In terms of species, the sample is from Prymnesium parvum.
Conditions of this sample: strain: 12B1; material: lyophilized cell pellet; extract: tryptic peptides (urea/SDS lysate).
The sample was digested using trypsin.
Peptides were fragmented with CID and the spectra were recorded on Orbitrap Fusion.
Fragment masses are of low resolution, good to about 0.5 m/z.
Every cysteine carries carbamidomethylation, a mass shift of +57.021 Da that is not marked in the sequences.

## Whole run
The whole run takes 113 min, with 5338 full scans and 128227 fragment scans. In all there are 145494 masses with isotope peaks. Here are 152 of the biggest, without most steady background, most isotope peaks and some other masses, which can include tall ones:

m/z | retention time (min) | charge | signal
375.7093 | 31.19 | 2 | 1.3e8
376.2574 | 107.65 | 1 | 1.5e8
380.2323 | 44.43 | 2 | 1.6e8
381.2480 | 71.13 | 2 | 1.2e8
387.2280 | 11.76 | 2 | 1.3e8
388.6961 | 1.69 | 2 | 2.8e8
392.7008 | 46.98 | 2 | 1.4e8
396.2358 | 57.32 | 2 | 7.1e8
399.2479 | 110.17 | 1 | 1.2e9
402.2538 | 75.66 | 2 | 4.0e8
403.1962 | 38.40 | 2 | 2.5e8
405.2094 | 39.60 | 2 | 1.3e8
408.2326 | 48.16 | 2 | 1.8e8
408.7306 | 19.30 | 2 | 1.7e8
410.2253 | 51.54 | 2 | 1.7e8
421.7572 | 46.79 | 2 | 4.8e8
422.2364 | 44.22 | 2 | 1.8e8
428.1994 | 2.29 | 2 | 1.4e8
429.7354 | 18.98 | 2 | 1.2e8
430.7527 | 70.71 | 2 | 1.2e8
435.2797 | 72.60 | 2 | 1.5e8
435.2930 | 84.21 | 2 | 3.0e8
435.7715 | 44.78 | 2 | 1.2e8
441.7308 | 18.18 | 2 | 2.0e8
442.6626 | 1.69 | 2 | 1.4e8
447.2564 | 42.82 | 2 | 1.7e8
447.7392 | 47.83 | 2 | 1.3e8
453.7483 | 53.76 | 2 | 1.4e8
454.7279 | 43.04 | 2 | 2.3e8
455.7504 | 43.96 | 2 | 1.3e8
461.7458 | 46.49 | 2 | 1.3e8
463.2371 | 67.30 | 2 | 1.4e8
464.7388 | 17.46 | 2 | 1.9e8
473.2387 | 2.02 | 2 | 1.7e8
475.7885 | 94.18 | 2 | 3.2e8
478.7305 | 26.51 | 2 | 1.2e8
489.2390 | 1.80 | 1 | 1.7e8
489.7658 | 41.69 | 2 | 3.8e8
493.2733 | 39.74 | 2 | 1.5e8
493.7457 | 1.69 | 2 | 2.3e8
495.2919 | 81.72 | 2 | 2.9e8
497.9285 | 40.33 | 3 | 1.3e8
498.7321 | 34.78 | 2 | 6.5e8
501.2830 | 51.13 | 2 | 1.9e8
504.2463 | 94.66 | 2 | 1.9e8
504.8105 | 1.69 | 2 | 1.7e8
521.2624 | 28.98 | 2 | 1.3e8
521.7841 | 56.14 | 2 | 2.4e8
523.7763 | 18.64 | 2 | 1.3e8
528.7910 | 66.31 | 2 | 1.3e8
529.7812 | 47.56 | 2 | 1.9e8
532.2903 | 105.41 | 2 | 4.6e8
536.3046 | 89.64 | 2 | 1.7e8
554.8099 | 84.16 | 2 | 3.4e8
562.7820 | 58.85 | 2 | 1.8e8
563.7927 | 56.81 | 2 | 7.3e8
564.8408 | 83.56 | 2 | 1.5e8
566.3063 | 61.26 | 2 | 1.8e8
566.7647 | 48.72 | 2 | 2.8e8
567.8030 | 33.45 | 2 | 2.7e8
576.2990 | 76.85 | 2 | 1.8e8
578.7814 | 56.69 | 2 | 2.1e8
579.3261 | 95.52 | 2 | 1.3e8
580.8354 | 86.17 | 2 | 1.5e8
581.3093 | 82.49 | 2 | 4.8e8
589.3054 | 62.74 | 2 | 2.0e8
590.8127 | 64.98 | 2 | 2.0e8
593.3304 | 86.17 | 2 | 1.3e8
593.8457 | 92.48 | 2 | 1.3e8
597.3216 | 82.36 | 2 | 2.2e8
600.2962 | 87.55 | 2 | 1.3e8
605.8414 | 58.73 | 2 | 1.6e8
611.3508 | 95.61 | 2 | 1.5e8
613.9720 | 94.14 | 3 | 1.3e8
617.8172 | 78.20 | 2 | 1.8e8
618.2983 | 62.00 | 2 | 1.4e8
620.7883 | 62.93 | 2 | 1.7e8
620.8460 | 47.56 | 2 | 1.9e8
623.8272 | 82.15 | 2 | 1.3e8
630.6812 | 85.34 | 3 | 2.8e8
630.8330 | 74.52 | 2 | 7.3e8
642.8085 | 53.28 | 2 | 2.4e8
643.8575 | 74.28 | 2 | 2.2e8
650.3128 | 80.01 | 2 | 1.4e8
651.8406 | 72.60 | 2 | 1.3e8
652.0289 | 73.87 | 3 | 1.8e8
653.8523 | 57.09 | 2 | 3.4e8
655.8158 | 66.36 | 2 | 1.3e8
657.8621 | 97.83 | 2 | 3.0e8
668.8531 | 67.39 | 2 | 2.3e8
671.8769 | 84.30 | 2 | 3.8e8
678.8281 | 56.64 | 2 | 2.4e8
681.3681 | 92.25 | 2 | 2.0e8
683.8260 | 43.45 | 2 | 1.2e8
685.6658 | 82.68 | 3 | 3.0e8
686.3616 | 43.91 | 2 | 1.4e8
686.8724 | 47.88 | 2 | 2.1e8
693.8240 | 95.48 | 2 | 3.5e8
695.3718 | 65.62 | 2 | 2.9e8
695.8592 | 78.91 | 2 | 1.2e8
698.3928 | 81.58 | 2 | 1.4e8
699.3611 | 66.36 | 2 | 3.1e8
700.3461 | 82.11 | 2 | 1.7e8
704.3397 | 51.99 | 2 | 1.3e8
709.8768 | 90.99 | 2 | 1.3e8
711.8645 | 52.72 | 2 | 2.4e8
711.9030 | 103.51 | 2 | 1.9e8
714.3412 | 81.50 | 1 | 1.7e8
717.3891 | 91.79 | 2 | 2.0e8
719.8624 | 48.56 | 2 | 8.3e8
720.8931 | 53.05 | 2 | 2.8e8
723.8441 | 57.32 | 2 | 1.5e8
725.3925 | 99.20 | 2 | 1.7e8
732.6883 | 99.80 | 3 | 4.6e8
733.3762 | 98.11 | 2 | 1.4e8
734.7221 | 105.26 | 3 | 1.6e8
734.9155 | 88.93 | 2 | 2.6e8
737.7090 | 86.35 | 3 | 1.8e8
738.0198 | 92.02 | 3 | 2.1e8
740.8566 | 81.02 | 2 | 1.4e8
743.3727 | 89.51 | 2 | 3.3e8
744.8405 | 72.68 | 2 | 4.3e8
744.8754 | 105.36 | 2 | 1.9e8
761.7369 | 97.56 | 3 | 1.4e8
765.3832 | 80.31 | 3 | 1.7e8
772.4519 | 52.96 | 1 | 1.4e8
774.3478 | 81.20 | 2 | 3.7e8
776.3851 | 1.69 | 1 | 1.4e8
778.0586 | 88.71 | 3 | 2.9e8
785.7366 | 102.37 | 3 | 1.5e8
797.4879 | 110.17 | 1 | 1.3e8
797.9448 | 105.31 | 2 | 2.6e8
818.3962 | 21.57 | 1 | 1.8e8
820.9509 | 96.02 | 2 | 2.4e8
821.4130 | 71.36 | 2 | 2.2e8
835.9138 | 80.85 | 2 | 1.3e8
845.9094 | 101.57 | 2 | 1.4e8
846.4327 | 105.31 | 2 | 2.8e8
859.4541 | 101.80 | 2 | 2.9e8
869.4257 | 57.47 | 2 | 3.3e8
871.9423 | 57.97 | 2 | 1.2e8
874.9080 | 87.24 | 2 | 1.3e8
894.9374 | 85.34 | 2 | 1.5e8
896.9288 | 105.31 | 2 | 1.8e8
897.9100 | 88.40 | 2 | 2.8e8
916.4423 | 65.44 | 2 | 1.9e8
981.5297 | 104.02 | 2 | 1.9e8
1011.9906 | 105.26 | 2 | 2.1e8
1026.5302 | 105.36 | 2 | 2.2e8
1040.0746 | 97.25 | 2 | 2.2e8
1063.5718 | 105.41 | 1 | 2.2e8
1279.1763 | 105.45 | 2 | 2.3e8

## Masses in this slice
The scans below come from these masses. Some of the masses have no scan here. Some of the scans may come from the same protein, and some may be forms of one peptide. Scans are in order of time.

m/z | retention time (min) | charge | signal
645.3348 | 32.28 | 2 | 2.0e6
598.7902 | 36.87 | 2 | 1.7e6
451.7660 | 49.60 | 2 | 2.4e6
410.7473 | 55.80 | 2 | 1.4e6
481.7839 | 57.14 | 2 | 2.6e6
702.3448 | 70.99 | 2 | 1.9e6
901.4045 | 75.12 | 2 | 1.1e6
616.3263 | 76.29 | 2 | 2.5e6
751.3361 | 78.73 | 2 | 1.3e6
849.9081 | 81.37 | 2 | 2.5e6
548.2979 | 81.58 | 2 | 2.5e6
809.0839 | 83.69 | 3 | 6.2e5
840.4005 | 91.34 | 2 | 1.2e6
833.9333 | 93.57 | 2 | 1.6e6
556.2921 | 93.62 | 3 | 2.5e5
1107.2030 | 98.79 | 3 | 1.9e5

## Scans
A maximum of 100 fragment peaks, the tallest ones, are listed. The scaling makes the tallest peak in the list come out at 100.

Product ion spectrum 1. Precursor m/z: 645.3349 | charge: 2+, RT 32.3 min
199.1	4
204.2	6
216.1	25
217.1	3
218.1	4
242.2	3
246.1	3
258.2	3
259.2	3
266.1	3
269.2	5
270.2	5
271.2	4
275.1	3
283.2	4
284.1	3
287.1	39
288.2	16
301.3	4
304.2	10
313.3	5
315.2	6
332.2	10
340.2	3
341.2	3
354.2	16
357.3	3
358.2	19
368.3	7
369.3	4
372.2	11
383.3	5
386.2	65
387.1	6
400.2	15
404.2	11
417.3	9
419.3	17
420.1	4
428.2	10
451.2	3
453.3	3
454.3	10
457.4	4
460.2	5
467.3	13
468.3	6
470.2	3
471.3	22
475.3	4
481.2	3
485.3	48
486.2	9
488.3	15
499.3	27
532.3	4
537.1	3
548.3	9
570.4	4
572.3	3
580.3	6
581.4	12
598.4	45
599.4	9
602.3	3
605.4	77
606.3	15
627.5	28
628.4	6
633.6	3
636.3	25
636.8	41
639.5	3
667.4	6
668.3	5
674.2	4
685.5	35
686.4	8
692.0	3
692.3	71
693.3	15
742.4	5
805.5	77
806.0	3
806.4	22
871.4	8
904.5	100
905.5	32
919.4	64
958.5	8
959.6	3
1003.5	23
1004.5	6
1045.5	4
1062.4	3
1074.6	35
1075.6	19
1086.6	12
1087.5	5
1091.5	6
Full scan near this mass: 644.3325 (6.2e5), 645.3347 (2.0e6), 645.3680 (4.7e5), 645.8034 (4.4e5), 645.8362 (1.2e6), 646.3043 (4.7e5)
Call: SQAVVISGESGAGK
Estimated confidence: almost certain
From: Uncharacterized protein (AB1Y20_002799, A0AB34JA02)
Peak assignments:
199.1	b2-NH3+
204.2	y2+
216.1	b2+
258.2	y3-NH3+
269.2	b3-H2O+
287.1	b3+
315.2	y4-NH3+
332.2	y4+
358.2	a4+
368.3	b4-H2O+
386.2	b4+
387.1	b4+ isotope
419.3	y5+
420.1	y5+ isotope
457.4	a5+
467.3	b5-H2O+
485.3	b5+
486.2	b5+ isotope
548.3	y6+
570.4	a6+
580.3	b6-H2O+
581.4	b6-NH3+
598.4	b6+
599.4	b6+ isotope
605.4	y7+
606.3	y7+ isotope
636.3	precursor-H2O++
667.4	b7-H2O+
685.5	b7+
686.4	b7+ isotope
692.3	y8+
693.3	y8+ isotope
742.4	b8+
805.5	y9+
871.4	b9+
904.5	y10+
905.5	y10+ isotope
958.5	b10+
959.6	b10+ isotope
1003.5	y11+
1004.5	y11+ isotope
1074.6	y12+
1075.6	y12+ isotope
1086.6	b12+
1087.5	b12+ isotope

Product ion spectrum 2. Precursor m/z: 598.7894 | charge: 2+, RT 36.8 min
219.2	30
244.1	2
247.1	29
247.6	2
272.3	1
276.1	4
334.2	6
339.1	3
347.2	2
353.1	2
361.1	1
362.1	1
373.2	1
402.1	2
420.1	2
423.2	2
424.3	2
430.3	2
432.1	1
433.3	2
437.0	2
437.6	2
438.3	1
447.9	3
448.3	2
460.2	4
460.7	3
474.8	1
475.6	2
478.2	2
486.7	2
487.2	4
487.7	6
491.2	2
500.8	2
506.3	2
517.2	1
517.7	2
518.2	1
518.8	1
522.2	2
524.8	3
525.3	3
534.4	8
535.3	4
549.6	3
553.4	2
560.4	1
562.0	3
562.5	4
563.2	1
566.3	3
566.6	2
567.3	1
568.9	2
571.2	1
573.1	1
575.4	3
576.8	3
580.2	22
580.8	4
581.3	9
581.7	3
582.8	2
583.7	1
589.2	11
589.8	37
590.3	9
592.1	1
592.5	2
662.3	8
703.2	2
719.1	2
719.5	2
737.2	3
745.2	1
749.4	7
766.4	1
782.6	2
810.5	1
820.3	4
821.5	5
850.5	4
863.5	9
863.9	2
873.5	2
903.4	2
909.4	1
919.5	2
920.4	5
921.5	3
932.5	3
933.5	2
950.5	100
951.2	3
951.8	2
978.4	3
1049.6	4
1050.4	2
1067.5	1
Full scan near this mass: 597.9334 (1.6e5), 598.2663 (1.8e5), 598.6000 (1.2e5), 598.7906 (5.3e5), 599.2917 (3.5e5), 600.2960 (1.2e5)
Call: FVSNSSDALEK
Estimated confidence: almost certain
From: Uncharacterized protein (AB1Y20_002799, A0AB34JA02)
Peak assignments:
219.2	a2+
247.1	b2+
276.1	y2+
334.2	b3+
460.2	y4+
525.3	y10++
535.3	b5+
575.4	y5+
589.8	precursor-H2O++
662.3	y6+
749.4	y7+
863.5	y8+
903.4	b9-H2O+
932.5	y9-H2O+
950.5	y9+
1049.6	y10+
1050.4	b10+

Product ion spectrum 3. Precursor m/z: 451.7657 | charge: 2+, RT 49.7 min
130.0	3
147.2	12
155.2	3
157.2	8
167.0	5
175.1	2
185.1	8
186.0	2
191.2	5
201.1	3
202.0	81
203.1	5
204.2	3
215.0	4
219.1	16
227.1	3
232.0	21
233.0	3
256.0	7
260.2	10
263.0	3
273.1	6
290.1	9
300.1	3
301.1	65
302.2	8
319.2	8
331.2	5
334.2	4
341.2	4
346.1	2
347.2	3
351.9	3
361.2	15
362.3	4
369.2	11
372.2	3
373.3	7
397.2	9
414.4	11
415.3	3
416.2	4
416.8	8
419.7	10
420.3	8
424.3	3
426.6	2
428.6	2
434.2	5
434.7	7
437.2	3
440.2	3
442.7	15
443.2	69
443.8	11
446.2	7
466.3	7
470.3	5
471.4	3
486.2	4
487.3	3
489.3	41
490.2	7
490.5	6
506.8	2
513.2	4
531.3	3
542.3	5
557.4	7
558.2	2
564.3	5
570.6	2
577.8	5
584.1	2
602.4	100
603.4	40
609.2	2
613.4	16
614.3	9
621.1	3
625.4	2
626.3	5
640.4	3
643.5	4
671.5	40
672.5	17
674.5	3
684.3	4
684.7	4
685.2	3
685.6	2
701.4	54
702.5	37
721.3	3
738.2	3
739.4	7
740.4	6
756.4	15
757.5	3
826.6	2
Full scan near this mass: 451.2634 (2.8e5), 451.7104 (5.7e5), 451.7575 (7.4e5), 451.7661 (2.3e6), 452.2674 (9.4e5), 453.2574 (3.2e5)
Call: SNVLQTLK
Estimated confidence: almost certain
From: Uncharacterized protein (AB1Y20_002799, A0AB34JA02)
Peak assignments:
147.2	y1+
185.1	b2-NH3+
202.0	b2+
260.2	y2+
301.1	b3+
361.2	y3+
362.3	y3+ isotope
397.2	b4-NH3+
443.2	precursor-H2O++
489.3	y4+
490.2	y4+ isotope
542.3	b5+
602.4	y5+
603.4	y5+ isotope
625.4	b6-H2O+
626.3	b6-NH3+
701.4	y6+
739.4	b7-NH3+
756.4	b7+
757.5	b7+ isotope

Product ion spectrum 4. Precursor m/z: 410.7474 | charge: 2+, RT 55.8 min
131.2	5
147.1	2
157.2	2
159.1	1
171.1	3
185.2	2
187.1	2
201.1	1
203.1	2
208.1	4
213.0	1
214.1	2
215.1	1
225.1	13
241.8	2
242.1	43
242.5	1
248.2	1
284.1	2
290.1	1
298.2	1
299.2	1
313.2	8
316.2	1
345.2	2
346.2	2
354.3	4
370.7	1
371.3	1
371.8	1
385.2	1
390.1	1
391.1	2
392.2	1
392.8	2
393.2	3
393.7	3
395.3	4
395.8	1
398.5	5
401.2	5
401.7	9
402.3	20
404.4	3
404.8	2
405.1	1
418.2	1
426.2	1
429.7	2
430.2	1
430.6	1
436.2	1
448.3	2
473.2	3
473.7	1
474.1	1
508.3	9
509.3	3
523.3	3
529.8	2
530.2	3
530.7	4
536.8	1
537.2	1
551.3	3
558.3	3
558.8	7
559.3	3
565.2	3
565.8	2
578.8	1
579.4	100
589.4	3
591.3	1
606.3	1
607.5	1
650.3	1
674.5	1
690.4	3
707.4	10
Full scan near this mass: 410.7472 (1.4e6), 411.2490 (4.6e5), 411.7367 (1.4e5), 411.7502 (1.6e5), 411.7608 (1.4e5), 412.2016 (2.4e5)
Call: LQALFTK
Estimated confidence: almost certain
From: Uncharacterized protein (AB1Y20_002799, A0AB34JA02)
Peak assignments:
225.1	b2-NH3+
242.1	b2+
313.2	b3+
354.3	y6++
395.3	y3+
401.7	precursor-H2O++
508.3	y4+
509.3	y4+ isotope
579.4	y5+
690.4	y6-NH3+
707.4	y6+

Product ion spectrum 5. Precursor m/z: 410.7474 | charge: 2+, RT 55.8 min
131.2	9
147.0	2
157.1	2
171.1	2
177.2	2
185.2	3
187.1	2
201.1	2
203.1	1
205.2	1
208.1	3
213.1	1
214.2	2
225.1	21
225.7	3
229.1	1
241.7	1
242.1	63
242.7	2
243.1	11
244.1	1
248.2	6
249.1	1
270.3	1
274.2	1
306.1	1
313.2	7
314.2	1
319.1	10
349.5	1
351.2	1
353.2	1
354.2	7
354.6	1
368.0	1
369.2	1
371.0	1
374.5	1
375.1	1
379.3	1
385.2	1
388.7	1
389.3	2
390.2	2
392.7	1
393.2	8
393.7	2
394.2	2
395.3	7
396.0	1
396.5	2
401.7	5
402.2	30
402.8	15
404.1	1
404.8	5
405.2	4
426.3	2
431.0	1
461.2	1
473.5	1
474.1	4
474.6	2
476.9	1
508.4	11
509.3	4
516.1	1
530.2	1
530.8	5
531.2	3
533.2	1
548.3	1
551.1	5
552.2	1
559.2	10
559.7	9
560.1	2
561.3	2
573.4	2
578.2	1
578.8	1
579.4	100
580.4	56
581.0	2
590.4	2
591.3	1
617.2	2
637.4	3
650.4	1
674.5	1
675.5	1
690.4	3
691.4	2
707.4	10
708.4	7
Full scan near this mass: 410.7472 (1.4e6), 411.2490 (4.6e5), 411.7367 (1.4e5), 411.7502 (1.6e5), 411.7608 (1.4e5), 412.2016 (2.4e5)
Same precursor as scan 4 and at about the same time. Recurring here: scan 4's b2+, b3+, y3+, y4+, y5+, y6+ and y6++.
Call: LQALFTK
Estimated confidence: almost certain
From: Uncharacterized protein (AB1Y20_002799, A0AB34JA02)
Peak assignments:
214.2	a2+
225.1	b2-NH3+
242.1	b2+
248.2	y2+
313.2	b3+
354.2	y6++
395.3	y3+
508.4	y4+
509.3	y4+ isotope
579.4	y5+
690.4	y6-NH3+
707.4	y6+

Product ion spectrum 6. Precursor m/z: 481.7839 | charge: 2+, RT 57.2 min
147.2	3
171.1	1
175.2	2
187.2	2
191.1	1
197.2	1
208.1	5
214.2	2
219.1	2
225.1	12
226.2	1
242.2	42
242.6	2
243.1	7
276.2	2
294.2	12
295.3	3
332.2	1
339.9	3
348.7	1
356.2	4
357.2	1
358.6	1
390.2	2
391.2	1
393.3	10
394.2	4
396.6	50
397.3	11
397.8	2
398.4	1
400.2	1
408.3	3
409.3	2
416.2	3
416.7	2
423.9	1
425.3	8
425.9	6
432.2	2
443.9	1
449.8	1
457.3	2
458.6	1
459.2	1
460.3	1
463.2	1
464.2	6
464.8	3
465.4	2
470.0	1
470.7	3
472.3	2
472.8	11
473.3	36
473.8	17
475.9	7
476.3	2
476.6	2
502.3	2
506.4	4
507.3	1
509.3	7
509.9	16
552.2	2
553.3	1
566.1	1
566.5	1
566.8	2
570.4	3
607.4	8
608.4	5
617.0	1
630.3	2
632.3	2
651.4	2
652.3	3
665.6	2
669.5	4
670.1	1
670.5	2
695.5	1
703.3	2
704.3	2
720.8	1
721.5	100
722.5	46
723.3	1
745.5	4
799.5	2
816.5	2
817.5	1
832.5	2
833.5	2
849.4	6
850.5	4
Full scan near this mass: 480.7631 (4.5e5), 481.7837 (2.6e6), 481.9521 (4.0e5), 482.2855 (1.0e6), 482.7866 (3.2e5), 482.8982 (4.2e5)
Call: LQNTIVFK
Estimated confidence: almost certain
From: Uncharacterized protein (AB1Y20_002799, A0AB34JA02)
Peak assignments:
147.2	y1+
214.2	a2+
225.1	b2-NH3+
242.2	b2+
294.2	y2+
356.2	b3+
357.2	b3+ isotope
393.3	y3+
394.2	y3+ isotope
425.3	y7++
472.8	precursor-H2O++
506.4	y4+
507.3	y4+ isotope
570.4	b5+
607.4	y5+
652.3	b6-NH3+
669.5	b6+
721.5	y6+
722.5	y6+ isotope
799.5	b7-NH3+
816.5	b7+
817.5	b7+ isotope
832.5	y7-NH3+
849.4	y7+
850.5	y7+ isotope

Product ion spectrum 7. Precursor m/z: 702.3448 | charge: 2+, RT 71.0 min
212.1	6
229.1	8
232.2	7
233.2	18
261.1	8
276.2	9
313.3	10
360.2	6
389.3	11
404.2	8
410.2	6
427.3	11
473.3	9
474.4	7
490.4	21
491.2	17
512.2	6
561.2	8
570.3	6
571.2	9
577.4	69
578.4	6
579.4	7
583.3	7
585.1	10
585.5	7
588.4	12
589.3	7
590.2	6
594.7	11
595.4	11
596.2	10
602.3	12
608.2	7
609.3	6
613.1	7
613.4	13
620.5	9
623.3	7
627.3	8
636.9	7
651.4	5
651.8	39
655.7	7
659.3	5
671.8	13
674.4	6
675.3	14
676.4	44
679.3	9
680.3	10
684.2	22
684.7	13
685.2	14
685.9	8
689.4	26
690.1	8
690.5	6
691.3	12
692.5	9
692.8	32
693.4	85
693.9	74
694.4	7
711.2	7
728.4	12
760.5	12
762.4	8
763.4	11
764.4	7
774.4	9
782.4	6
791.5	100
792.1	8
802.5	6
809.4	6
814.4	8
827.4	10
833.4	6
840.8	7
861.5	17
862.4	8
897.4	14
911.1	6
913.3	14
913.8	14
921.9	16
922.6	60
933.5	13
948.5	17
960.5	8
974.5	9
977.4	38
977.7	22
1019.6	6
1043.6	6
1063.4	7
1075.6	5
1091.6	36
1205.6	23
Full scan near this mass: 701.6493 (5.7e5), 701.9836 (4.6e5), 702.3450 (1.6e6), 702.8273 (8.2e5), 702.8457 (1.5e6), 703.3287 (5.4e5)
Call: TPNNWDVSTITR
Estimated confidence: almost certain
From: Uncharacterized protein (AB1Y20_002799, A0AB34JA02)
Peak assignments:
276.2	y2+
313.3	b3+
389.3	y3+
410.2	b4-NH3+
427.3	b4+
473.3	y4-NH3+
490.4	y4+
577.4	y5+
578.4	y5+ isotope
595.4	b5-H2O+
613.4	b5+
651.8	y11++
659.3	y6-NH3+
676.4	y6+
693.4	precursor-H2O++
728.4	b6+
791.5	y7+
809.4	b7-H2O+
827.4	b7+
897.4	b8-NH3+
960.5	y8-NH3+
977.4	y8+
1091.6	y9+
1205.6	y10+

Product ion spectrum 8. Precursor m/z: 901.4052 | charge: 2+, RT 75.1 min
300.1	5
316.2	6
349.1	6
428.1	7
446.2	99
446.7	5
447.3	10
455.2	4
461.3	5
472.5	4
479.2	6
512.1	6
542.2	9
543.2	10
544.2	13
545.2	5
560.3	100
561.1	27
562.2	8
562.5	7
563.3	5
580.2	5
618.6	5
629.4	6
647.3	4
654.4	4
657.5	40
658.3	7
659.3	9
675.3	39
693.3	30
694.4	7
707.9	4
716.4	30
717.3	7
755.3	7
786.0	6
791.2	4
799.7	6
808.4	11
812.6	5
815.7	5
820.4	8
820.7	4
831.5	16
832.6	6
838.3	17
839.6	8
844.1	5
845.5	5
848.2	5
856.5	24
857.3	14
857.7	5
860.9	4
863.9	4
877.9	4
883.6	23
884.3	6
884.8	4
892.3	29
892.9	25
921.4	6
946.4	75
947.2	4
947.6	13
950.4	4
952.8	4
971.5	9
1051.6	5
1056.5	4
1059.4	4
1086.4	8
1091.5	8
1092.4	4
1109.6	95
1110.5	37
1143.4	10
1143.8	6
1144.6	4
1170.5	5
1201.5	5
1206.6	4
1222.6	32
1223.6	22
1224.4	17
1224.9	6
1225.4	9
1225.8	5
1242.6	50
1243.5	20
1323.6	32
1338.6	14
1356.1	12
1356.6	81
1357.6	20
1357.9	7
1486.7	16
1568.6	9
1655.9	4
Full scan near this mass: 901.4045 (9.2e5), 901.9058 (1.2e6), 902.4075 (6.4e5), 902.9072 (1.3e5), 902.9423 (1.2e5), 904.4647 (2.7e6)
Call: SVEYTLYDDGVNPDSK
Estimated confidence: almost certain
From: Uncharacterized protein (AB1Y20_002799, A0AB34JA02)
Peak assignments:
316.2	b3+
349.1	y3+
446.2	y4+
461.3	b4-H2O+
479.2	b4+
542.2	y5-H2O+
543.2	y5-NH3+
560.3	y5+
561.1	y5+ isotope
580.2	b5+
659.3	y6+
675.3	b6-H2O+
693.3	b6+
694.4	b6+ isotope
716.4	y7+
717.3	y7+ isotope
808.4	y14++
831.5	y8+
832.6	y8+ isotope
838.3	b7-H2O+
856.5	b7+
857.3	b7+ isotope
892.3	precursor-H2O++
946.4	y9+
947.2	y9+ isotope
971.5	b8+
1086.4	b9+
1091.5	y10-H2O+
1109.6	y10+
1110.5	y10+ isotope
1143.4	b10+
1222.6	y11+
1223.6	y11+ isotope
1242.6	b11+
1243.5	b11+ isotope
1323.6	y12+
1338.6	b12-H2O+
1356.6	b12+
1357.6	b12+ isotope
1486.7	y13+
1568.6	b14+

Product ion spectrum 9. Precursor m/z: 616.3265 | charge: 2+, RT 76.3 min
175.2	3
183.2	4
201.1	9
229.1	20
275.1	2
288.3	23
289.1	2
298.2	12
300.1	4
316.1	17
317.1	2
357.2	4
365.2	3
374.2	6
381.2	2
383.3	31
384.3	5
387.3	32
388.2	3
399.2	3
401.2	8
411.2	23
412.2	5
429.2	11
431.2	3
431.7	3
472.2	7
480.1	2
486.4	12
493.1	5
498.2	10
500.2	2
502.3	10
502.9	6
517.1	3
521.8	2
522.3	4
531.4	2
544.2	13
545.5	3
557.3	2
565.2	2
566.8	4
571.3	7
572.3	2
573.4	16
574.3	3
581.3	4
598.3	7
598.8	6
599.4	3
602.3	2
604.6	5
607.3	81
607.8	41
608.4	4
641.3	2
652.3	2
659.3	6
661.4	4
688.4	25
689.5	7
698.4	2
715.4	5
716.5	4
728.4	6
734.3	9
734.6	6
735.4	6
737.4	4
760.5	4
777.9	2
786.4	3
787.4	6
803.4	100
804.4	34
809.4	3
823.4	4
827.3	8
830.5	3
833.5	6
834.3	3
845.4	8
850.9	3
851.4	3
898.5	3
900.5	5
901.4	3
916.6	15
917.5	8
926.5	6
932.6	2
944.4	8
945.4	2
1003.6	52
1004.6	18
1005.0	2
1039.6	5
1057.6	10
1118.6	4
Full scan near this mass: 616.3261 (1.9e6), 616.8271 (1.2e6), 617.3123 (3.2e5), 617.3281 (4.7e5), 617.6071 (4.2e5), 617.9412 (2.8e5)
Call: LDSIDDSVVLR
Estimated confidence: almost certain
From: Uncharacterized protein (AB1Y20_002799, A0AB34JA02)
Peak assignments:
175.2	y1+
201.1	a2+
229.1	b2+
288.3	y2+
298.2	b3-H2O+
316.1	b3+
387.3	y3+
388.2	y3+ isotope
401.2	a4+
411.2	b4-H2O+
429.2	b4+
486.4	y4+
502.3	y9++
544.2	b5+
573.4	y5+
574.3	y5+ isotope
607.3	precursor-H2O++
641.3	b6-H2O+
659.3	b6+
688.4	y6+
689.5	y6+ isotope
728.4	b7-H2O+
786.4	y7-NH3+
803.4	y7+
804.4	y7+ isotope
827.3	b8-H2O+
845.4	b8+
898.5	y8-H2O+
916.6	y8+
917.5	y8+ isotope
926.5	b9-H2O+
944.4	b9+
945.4	b9+ isotope
1003.6	y9+
1004.6	y9+ isotope
1039.6	b10-H2O+
1057.6	b10+
1118.6	y10+

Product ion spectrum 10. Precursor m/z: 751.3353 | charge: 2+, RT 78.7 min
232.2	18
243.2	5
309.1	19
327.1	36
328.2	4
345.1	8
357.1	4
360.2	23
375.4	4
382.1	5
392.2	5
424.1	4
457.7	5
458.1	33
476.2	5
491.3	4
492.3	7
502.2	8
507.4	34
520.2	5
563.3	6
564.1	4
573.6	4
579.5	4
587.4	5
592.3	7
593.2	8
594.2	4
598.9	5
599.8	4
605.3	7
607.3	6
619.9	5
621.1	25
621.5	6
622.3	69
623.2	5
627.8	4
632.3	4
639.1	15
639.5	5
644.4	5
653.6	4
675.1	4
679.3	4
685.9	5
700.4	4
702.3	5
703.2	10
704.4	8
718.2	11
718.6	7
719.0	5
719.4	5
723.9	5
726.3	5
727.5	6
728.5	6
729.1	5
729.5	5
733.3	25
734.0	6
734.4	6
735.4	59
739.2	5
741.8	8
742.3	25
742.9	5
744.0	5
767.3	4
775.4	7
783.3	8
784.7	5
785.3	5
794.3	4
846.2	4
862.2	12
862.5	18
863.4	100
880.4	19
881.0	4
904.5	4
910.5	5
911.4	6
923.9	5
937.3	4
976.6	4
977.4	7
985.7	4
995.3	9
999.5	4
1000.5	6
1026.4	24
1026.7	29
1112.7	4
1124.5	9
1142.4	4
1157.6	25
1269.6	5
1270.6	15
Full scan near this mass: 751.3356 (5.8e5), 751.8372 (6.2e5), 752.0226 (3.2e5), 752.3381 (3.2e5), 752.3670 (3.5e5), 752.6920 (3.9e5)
Call: ESQMYQLDFQGR
Estimated confidence: almost certain
From: Uncharacterized protein (AB1Y20_002799, A0AB34JA02)
Peak assignments:
232.2	y2+
327.1	b3-H2O+
345.1	b3+
360.2	y3+
458.1	b4-H2O+
476.2	b4+
507.4	y4+
605.3	y5-NH3+
621.1	b5-H2O+
622.3	y5+
623.2	y5+ isotope
639.1	b5+
735.4	y6+
742.3	precursor-H2O++
767.3	b6+
862.5	b7-H2O+
863.4	y7+
880.4	b7+
977.4	b8-H2O+
995.3	b8+
1026.7	y8+
1124.5	b9-H2O+
1157.6	y9+
1270.6	b10+

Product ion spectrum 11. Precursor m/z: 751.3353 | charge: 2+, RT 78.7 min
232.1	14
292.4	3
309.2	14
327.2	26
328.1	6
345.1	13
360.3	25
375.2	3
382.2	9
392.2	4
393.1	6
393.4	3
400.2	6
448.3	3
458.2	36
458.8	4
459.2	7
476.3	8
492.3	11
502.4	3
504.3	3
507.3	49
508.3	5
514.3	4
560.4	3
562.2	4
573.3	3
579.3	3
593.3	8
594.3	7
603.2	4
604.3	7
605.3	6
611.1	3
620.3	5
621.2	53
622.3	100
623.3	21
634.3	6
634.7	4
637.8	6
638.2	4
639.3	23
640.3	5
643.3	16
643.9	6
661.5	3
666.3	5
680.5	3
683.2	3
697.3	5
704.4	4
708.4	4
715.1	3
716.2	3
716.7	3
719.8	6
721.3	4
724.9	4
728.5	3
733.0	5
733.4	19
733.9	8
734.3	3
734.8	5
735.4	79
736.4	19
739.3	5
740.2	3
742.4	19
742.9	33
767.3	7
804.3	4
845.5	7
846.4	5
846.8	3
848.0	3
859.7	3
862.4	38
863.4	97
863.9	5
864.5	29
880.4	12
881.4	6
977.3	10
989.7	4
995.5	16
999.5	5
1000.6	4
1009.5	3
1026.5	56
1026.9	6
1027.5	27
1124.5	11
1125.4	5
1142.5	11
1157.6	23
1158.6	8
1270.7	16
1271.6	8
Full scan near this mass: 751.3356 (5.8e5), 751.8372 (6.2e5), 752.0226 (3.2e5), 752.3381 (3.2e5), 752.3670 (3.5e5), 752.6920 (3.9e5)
The same precursor as scan 10 and at about the same time. The peaks in common include scan 10's y2+, y3+, y4+, y5+, y6+, y7+, y8+ and y9+.
Call: ESQMYQLDFQGR
Estimated confidence: almost certain
From: Uncharacterized protein (AB1Y20_002799, A0AB34JA02)
Peak assignments:
232.1	y2+
327.2	b3-H2O+
345.1	b3+
360.3	y3+
458.2	b4-H2O+
476.3	b4+
507.3	y4+
508.3	y4+ isotope
579.3	y9++
604.3	y5-H2O+
621.2	b5-H2O+
622.3	y5+
623.3	y5+ isotope
639.3	b5+
640.3	b5+ isotope
643.3	y10++
735.4	y6+
736.4	y6+ isotope
739.3	a6+
742.4	precursor-H2O++
767.3	b6+
845.5	y7-H2O+
862.4	b7-H2O+
863.4	y7+
880.4	b7+
881.4	b7+ isotope
995.5	b8+
1009.5	y8-NH3+
1026.5	y8+
1124.5	b9-H2O+
1142.5	b9+
1157.6	y9+
1158.6	y9+ isotope
1270.7	b10+
1271.6	b10+ isotope

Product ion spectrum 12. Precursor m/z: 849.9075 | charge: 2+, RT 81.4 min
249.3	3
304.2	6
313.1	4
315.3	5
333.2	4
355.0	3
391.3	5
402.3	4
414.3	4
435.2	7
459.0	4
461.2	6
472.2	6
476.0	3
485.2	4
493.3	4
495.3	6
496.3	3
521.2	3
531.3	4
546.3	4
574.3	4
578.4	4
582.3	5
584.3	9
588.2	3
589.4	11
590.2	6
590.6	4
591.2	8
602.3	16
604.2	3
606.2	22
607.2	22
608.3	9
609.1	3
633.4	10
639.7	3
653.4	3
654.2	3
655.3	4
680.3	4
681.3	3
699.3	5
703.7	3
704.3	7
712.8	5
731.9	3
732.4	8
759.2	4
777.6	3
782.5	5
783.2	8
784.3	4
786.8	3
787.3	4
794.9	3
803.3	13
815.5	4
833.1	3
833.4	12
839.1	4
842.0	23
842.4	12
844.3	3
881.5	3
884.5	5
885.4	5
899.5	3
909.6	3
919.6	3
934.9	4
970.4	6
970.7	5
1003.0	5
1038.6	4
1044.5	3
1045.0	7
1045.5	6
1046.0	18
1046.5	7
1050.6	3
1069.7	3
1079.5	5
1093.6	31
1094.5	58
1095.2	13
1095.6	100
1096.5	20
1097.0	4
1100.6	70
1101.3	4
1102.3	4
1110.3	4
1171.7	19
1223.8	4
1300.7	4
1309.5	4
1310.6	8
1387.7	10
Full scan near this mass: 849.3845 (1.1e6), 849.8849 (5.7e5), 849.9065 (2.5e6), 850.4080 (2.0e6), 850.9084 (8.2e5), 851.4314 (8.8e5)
Call: IYNSQPLTEAFGCAK
Estimated confidence: almost certain
From: Uncharacterized protein (AB1Y20_002799, A0AB34JA02)
Peak assignments:
249.3	a2+
391.3	b3+
435.2	y4+
461.2	b4-NH3+
582.3	y5+
588.2	b5-H2O+
589.4	b5-NH3+
602.3	y11-H2O++
606.2	b5+
653.4	y6+
1046.5	b9+
1093.6	y10+
1100.6	b10-NH3+

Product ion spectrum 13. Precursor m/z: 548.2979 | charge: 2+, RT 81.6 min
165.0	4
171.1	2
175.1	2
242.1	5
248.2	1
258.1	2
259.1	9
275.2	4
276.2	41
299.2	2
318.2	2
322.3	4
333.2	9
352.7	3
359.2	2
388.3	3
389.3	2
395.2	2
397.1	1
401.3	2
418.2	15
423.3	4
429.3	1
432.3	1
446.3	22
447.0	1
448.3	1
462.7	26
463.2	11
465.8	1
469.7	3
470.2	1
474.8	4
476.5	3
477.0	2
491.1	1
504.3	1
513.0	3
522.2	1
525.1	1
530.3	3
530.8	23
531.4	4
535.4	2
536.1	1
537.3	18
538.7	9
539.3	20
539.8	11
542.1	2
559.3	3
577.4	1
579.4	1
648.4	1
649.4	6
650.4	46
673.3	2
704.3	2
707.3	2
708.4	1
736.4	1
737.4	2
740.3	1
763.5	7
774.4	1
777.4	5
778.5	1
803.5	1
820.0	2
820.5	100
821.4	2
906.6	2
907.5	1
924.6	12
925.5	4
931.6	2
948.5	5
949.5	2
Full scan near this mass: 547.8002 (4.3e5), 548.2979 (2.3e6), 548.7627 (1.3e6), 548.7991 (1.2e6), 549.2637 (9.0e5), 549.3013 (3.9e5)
Call: FQGIINTFR
Estimated confidence: almost certain
From: Uncharacterized protein (AB1Y20_002799, A0AB34JA02)
Peak assignments:
175.1	y1+
259.1	b2-NH3+
276.2	b2+
322.3	y2+
333.2	b3+
418.2	a4+
423.3	y3+
446.3	b4+
474.8	y8++
531.4	a5+
537.3	y4+
539.3	precursor-H2O++
559.3	b5+
650.4	y5+
763.5	y6+
820.5	y7+
821.4	y7+ isotope
931.6	y8-NH3+
948.5	y8+
949.5	y8+ isotope

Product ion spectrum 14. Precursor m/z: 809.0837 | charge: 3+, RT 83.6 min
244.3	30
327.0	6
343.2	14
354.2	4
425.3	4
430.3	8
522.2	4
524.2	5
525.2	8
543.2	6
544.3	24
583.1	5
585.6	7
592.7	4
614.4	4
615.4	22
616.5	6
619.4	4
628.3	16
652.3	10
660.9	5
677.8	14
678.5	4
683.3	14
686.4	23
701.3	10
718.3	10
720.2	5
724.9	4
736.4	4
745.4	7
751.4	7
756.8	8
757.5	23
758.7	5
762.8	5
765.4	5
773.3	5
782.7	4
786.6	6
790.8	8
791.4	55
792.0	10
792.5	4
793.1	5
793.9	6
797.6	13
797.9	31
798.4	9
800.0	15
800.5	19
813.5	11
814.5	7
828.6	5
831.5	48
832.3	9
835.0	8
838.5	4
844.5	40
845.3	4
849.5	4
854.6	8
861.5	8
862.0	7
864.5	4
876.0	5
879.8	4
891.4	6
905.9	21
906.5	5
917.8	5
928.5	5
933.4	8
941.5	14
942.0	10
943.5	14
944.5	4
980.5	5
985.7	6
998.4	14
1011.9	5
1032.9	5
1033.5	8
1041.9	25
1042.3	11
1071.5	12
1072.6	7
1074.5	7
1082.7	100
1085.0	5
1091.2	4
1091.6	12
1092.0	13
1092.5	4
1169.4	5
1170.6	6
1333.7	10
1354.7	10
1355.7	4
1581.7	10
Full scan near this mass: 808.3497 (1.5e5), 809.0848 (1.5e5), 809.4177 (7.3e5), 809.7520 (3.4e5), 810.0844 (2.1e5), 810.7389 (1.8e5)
Call: QQMATSALPQQAVQVSAAANSVPK
Estimated confidence: almost certain
From: Uncharacterized protein (AB1Y20_002799, A0AB34JA02)
Peak assignments:
244.3	y2+
343.2	y3+
430.3	y4+
544.3	y5+
615.4	y6+
616.5	y6+ isotope
628.3	b12++
677.8	b13++
686.4	y7+
701.3	b7-NH3+
718.3	b7+
757.5	y8+
791.4	b15++
797.9	y16++
813.5	b8-H2O+
831.5	b8+
832.3	b8+ isotope
835.0	b16++
844.5	y9+
845.3	y9+ isotope
854.6	y17++
861.5	b17-H2O++
905.9	b18++
928.5	b9+
941.5	b19++
943.5	y10+
944.5	y10+ isotope
998.4	b20++
1041.9	b21++
1071.5	y11+
1072.6	y11+ isotope
1082.7	b22-H2O++
1085.0	y22++
1092.0	b22++
1170.6	y12+
1354.7	b13+
1355.7	b13+ isotope
1581.7	b15+

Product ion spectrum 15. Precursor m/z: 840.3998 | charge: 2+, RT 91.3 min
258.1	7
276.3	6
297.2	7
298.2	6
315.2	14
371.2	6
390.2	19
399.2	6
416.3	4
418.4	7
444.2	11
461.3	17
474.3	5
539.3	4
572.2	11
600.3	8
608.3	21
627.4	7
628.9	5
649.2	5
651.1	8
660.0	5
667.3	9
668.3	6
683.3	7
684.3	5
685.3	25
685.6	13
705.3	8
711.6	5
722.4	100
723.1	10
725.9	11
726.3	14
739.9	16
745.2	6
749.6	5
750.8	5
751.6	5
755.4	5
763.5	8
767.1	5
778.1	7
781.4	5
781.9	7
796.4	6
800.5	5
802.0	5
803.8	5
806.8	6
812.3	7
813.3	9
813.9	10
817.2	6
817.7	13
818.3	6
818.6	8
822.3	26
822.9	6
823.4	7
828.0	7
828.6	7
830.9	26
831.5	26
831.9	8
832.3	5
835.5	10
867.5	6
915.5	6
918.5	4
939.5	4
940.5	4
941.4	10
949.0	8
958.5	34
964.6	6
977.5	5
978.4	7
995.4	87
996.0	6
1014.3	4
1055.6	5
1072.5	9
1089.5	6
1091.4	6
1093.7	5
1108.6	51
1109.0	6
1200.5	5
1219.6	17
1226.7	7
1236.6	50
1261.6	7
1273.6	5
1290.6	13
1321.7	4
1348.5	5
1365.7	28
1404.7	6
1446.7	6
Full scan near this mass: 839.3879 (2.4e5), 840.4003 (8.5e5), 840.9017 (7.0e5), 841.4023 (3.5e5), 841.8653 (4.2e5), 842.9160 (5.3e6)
Call: NSLEQLCINFANEK
Estimated confidence: almost certain
From: Uncharacterized protein (AB1Y20_002799, A0AB34JA02)
Peak assignments:
258.1	y2-H2O+
297.2	b3-H2O+
315.2	b3+
390.2	y3+
416.3	a4+
444.2	b4+
461.3	y4+
572.2	b5+
608.3	y5+
667.3	b6-H2O+
683.3	y11++
685.3	b6+
705.3	y6-NH3+
722.4	y6+
739.9	y12++
831.5	precursor-H2O++
835.5	y7+
941.4	b8-NH3+
958.5	b8+
977.5	y8-H2O+
978.4	y8-NH3+
995.4	y8+
1072.5	b9+
1108.6	y9+
1219.6	b10+
1236.6	y10+
1273.6	b11-NH3+
1290.6	b11+
1365.7	y11+
1404.7	b12+

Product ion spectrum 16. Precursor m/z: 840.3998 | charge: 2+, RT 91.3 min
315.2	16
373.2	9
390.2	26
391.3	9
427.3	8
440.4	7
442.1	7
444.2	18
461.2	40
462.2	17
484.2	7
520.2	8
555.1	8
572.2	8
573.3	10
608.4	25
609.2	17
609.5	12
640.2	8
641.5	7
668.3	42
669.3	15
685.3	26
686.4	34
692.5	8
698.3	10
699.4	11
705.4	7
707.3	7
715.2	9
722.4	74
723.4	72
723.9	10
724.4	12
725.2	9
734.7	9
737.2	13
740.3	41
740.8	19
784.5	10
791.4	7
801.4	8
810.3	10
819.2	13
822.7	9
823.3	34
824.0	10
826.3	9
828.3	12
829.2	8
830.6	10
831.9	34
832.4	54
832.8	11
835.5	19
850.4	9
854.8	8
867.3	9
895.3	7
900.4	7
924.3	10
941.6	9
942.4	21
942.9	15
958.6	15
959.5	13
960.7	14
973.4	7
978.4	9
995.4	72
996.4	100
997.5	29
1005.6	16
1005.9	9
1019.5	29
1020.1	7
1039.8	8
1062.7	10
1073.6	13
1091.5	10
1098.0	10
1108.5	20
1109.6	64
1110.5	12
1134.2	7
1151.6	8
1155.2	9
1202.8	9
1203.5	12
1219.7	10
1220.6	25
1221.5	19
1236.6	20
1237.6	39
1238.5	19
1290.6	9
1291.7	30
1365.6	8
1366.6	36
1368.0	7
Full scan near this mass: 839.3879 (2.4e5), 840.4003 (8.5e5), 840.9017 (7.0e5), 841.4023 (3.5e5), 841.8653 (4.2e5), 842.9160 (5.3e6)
Same precursor as scan 15 and at about the same time. Recurring here: scan 15's y5+, y6+, y7+, y8+, y9+, y10+, y11+ and y12++.
Call: NSLEQLCINFANEK
Estimated confidence: almost certain
From: Uncharacterized protein (AB1Y20_002799, A0AB34JA02)
Peak assignments:
315.2	b3+
390.2	y3+
391.3	y3+ isotope
427.3	b4-NH3+
444.2	b4+
461.2	y4+
462.2	y4+ isotope
572.2	b5+
608.4	y5+
668.3	b6-NH3+
669.3	b6-NH3+ isotope
685.3	b6+
705.4	y6-NH3+
722.4	y6+
740.3	y12++
828.3	b7-NH3+
829.2	b7-NH3+ isotope
831.9	precursor-H2O++
832.4	precursor-NH3++
835.5	y7+
958.6	b8+
978.4	y8-NH3+
995.4	y8+
1091.5	y9-NH3+
1108.5	y9+
1219.7	b10+
1236.6	y10+
1290.6	b11+
1365.6	y11+

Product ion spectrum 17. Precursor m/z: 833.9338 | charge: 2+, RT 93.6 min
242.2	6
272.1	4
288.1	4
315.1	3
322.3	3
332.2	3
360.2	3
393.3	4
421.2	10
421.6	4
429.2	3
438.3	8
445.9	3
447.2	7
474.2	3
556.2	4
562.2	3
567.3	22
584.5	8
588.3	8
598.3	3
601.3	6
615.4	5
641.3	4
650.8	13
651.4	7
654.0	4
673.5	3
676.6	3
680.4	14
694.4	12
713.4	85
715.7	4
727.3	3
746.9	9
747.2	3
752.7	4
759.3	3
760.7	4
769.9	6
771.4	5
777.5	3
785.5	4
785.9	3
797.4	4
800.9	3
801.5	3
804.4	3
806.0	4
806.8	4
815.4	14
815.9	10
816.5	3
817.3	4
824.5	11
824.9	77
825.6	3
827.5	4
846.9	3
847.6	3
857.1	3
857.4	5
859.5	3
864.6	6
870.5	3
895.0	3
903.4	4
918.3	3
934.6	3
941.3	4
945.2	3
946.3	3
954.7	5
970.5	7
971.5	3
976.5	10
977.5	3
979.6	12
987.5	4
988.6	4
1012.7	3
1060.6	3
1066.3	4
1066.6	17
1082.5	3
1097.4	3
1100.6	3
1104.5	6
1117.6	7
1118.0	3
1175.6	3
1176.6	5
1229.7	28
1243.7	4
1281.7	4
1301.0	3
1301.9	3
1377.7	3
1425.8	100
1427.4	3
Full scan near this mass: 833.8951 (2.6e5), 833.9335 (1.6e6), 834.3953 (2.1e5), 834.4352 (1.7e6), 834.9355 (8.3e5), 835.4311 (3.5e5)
Call: QIPVYSDAILEQYK
Estimated confidence: almost certain
From: Uncharacterized protein (AB1Y20_002799, A0AB34JA02)
Peak assignments:
242.2	b2+
322.3	b3-NH3+
421.2	y3-NH3+ or b4-NH3+
567.3	y4+
601.3	b5+
680.4	y5+
713.4	y12++
785.5	b7-H2O+
824.9	precursor-H2O++
857.4	b8-NH3+
864.6	y7+
970.5	b9-NH3+
971.5	b9-NH3+ isotope
979.6	y8+
987.5	b9+
1066.6	y9+
1100.6	b10+
1229.7	y10+ or b11+
1425.8	y12+

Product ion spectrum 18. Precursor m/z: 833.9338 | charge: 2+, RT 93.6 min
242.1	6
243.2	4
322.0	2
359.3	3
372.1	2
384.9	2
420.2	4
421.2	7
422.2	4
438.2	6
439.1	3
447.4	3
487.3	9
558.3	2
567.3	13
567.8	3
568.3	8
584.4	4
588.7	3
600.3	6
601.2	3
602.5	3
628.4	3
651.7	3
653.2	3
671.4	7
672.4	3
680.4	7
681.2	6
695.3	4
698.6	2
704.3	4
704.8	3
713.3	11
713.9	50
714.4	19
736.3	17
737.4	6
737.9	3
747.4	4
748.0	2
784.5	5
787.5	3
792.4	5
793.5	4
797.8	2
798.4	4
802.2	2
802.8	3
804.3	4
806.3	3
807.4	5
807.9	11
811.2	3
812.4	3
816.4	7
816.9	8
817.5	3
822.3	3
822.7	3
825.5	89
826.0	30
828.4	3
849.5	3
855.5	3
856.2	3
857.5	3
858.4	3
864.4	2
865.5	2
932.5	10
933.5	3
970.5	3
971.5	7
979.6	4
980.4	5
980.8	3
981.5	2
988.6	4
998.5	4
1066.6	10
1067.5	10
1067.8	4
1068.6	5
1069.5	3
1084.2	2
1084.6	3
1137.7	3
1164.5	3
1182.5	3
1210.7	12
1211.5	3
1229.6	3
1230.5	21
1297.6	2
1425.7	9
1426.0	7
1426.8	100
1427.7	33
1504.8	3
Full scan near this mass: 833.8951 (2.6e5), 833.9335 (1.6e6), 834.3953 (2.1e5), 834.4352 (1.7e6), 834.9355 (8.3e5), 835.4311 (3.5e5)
The same precursor as scan 17 and at about the same time. Recurring here: scan 17's b2+, y4+, y5+, y8+, y9+, y12+ and y12++.
Call: QIPVYSDAILEQYK
Estimated confidence: almost certain
From: Uncharacterized protein (AB1Y20_002799, A0AB34JA02)
Peak assignments:
242.1	b2+
567.3	y4+
584.4	b5-NH3+
671.4	b6-NH3+
672.4	b6-NH3+ isotope
680.4	y5+
713.3	y12++
857.5	b8-NH3+
970.5	b9-NH3+
979.6	y8+
1066.6	y9+
1425.7	y12+

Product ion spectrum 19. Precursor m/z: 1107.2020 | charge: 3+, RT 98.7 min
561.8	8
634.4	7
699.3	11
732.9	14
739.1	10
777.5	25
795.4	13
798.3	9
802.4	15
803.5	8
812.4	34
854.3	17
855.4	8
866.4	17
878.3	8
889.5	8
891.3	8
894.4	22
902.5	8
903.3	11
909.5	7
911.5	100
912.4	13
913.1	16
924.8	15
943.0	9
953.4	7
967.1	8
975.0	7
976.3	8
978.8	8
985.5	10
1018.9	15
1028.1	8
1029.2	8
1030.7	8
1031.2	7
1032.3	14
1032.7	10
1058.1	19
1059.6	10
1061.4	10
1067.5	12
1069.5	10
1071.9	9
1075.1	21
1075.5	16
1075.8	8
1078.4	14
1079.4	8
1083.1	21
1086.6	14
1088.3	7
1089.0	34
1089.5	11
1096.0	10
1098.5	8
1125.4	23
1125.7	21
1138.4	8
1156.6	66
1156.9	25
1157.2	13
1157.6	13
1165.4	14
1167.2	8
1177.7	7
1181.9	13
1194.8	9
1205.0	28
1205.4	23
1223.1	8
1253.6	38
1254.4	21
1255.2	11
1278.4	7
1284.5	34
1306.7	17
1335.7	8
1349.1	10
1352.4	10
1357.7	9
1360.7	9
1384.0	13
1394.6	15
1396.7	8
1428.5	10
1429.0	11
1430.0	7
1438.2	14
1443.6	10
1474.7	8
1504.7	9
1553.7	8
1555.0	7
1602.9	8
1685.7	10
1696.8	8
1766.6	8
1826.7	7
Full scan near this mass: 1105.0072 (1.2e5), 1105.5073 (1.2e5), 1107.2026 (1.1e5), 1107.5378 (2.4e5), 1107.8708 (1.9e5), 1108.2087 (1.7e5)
Call: NPGAMEVIVPSVDANGNTVAVQPDAASPDGLADK
Estimated confidence: highly likely
From: Uncharacterized protein (AB1Y20_002799, A0AB34JA02)
Peak assignments:
699.3	b7+
777.5	y16++
795.4	b8-NH3+
802.4	y8+
803.5	y8+ isotope
812.4	b8+
911.5	b9+
912.4	b9+ isotope
1059.6	y11+
1067.5	a11+
1156.6	y12+
1156.9	y24++
1177.7	b12-NH3+
1205.0	y25++
1284.5	y13+
1360.7	y28++
1553.7	y16+
1555.0	y32++

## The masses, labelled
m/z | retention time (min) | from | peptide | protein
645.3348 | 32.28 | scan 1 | SQAVVISGESGAGK | Uncharacterized protein (A0AB34JA02)
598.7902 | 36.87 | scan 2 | FVSNSSDALEK | Uncharacterized protein (A0AB34JA02)
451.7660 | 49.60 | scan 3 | SNVLQTLK | Uncharacterized protein (A0AB34JA02)
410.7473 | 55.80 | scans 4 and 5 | LQALFTK | Uncharacterized protein (A0AB34JA02)
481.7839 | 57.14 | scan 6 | LQNTIVFK | Uncharacterized protein (A0AB34JA02)
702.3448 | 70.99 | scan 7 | TPNNWDVSTITR | Uncharacterized protein (A0AB34JA02)
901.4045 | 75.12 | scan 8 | SVEYTLYDDGVNPDSK | Uncharacterized protein (A0AB34JA02)
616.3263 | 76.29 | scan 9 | LDSIDDSVVLR | Uncharacterized protein (A0AB34JA02)
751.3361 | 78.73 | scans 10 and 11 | ESQMYQLDFQGR | Uncharacterized protein (A0AB34JA02)
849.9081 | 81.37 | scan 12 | IYNSQPLTEAFGCAK | Uncharacterized protein (A0AB34JA02)
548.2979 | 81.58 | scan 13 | FQGIINTFR | Uncharacterized protein (A0AB34JA02)
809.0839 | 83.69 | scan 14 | QQMATSALPQQAVQVSAAANSVPK | Uncharacterized protein (A0AB34JA02)
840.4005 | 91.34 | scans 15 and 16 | NSLEQLCINFANEK | Uncharacterized protein (A0AB34JA02)
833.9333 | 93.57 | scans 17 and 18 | QIPVYSDAILEQYK | Uncharacterized protein (A0AB34JA02)
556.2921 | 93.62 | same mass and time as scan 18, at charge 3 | QIPVYSDAILEQYK | Uncharacterized protein (A0AB34JA02)
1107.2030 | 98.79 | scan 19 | NPGAMEVIVPSVDANGNTVAVQPDAASPDGLADK | Uncharacterized protein (A0AB34JA02)

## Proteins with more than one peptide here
- Scans 1, 2, 3, 4, 5, 6, 7, 8, 9, 10, 11, 12, 13, 14, 15, 16, 17, 18 and 19: 15 peptides of Uncharacterized protein (AB1Y20_002799, A0AB34JA02). These scans cover residues 35-45, 72-85, 114-127, 140-150, 152-166, 411-431, 499-506, 577-585, 613-624, 1055-1078, 1191-1206, 1228-1261, 1267-1274 and 1283-1294 of its 1355 residues.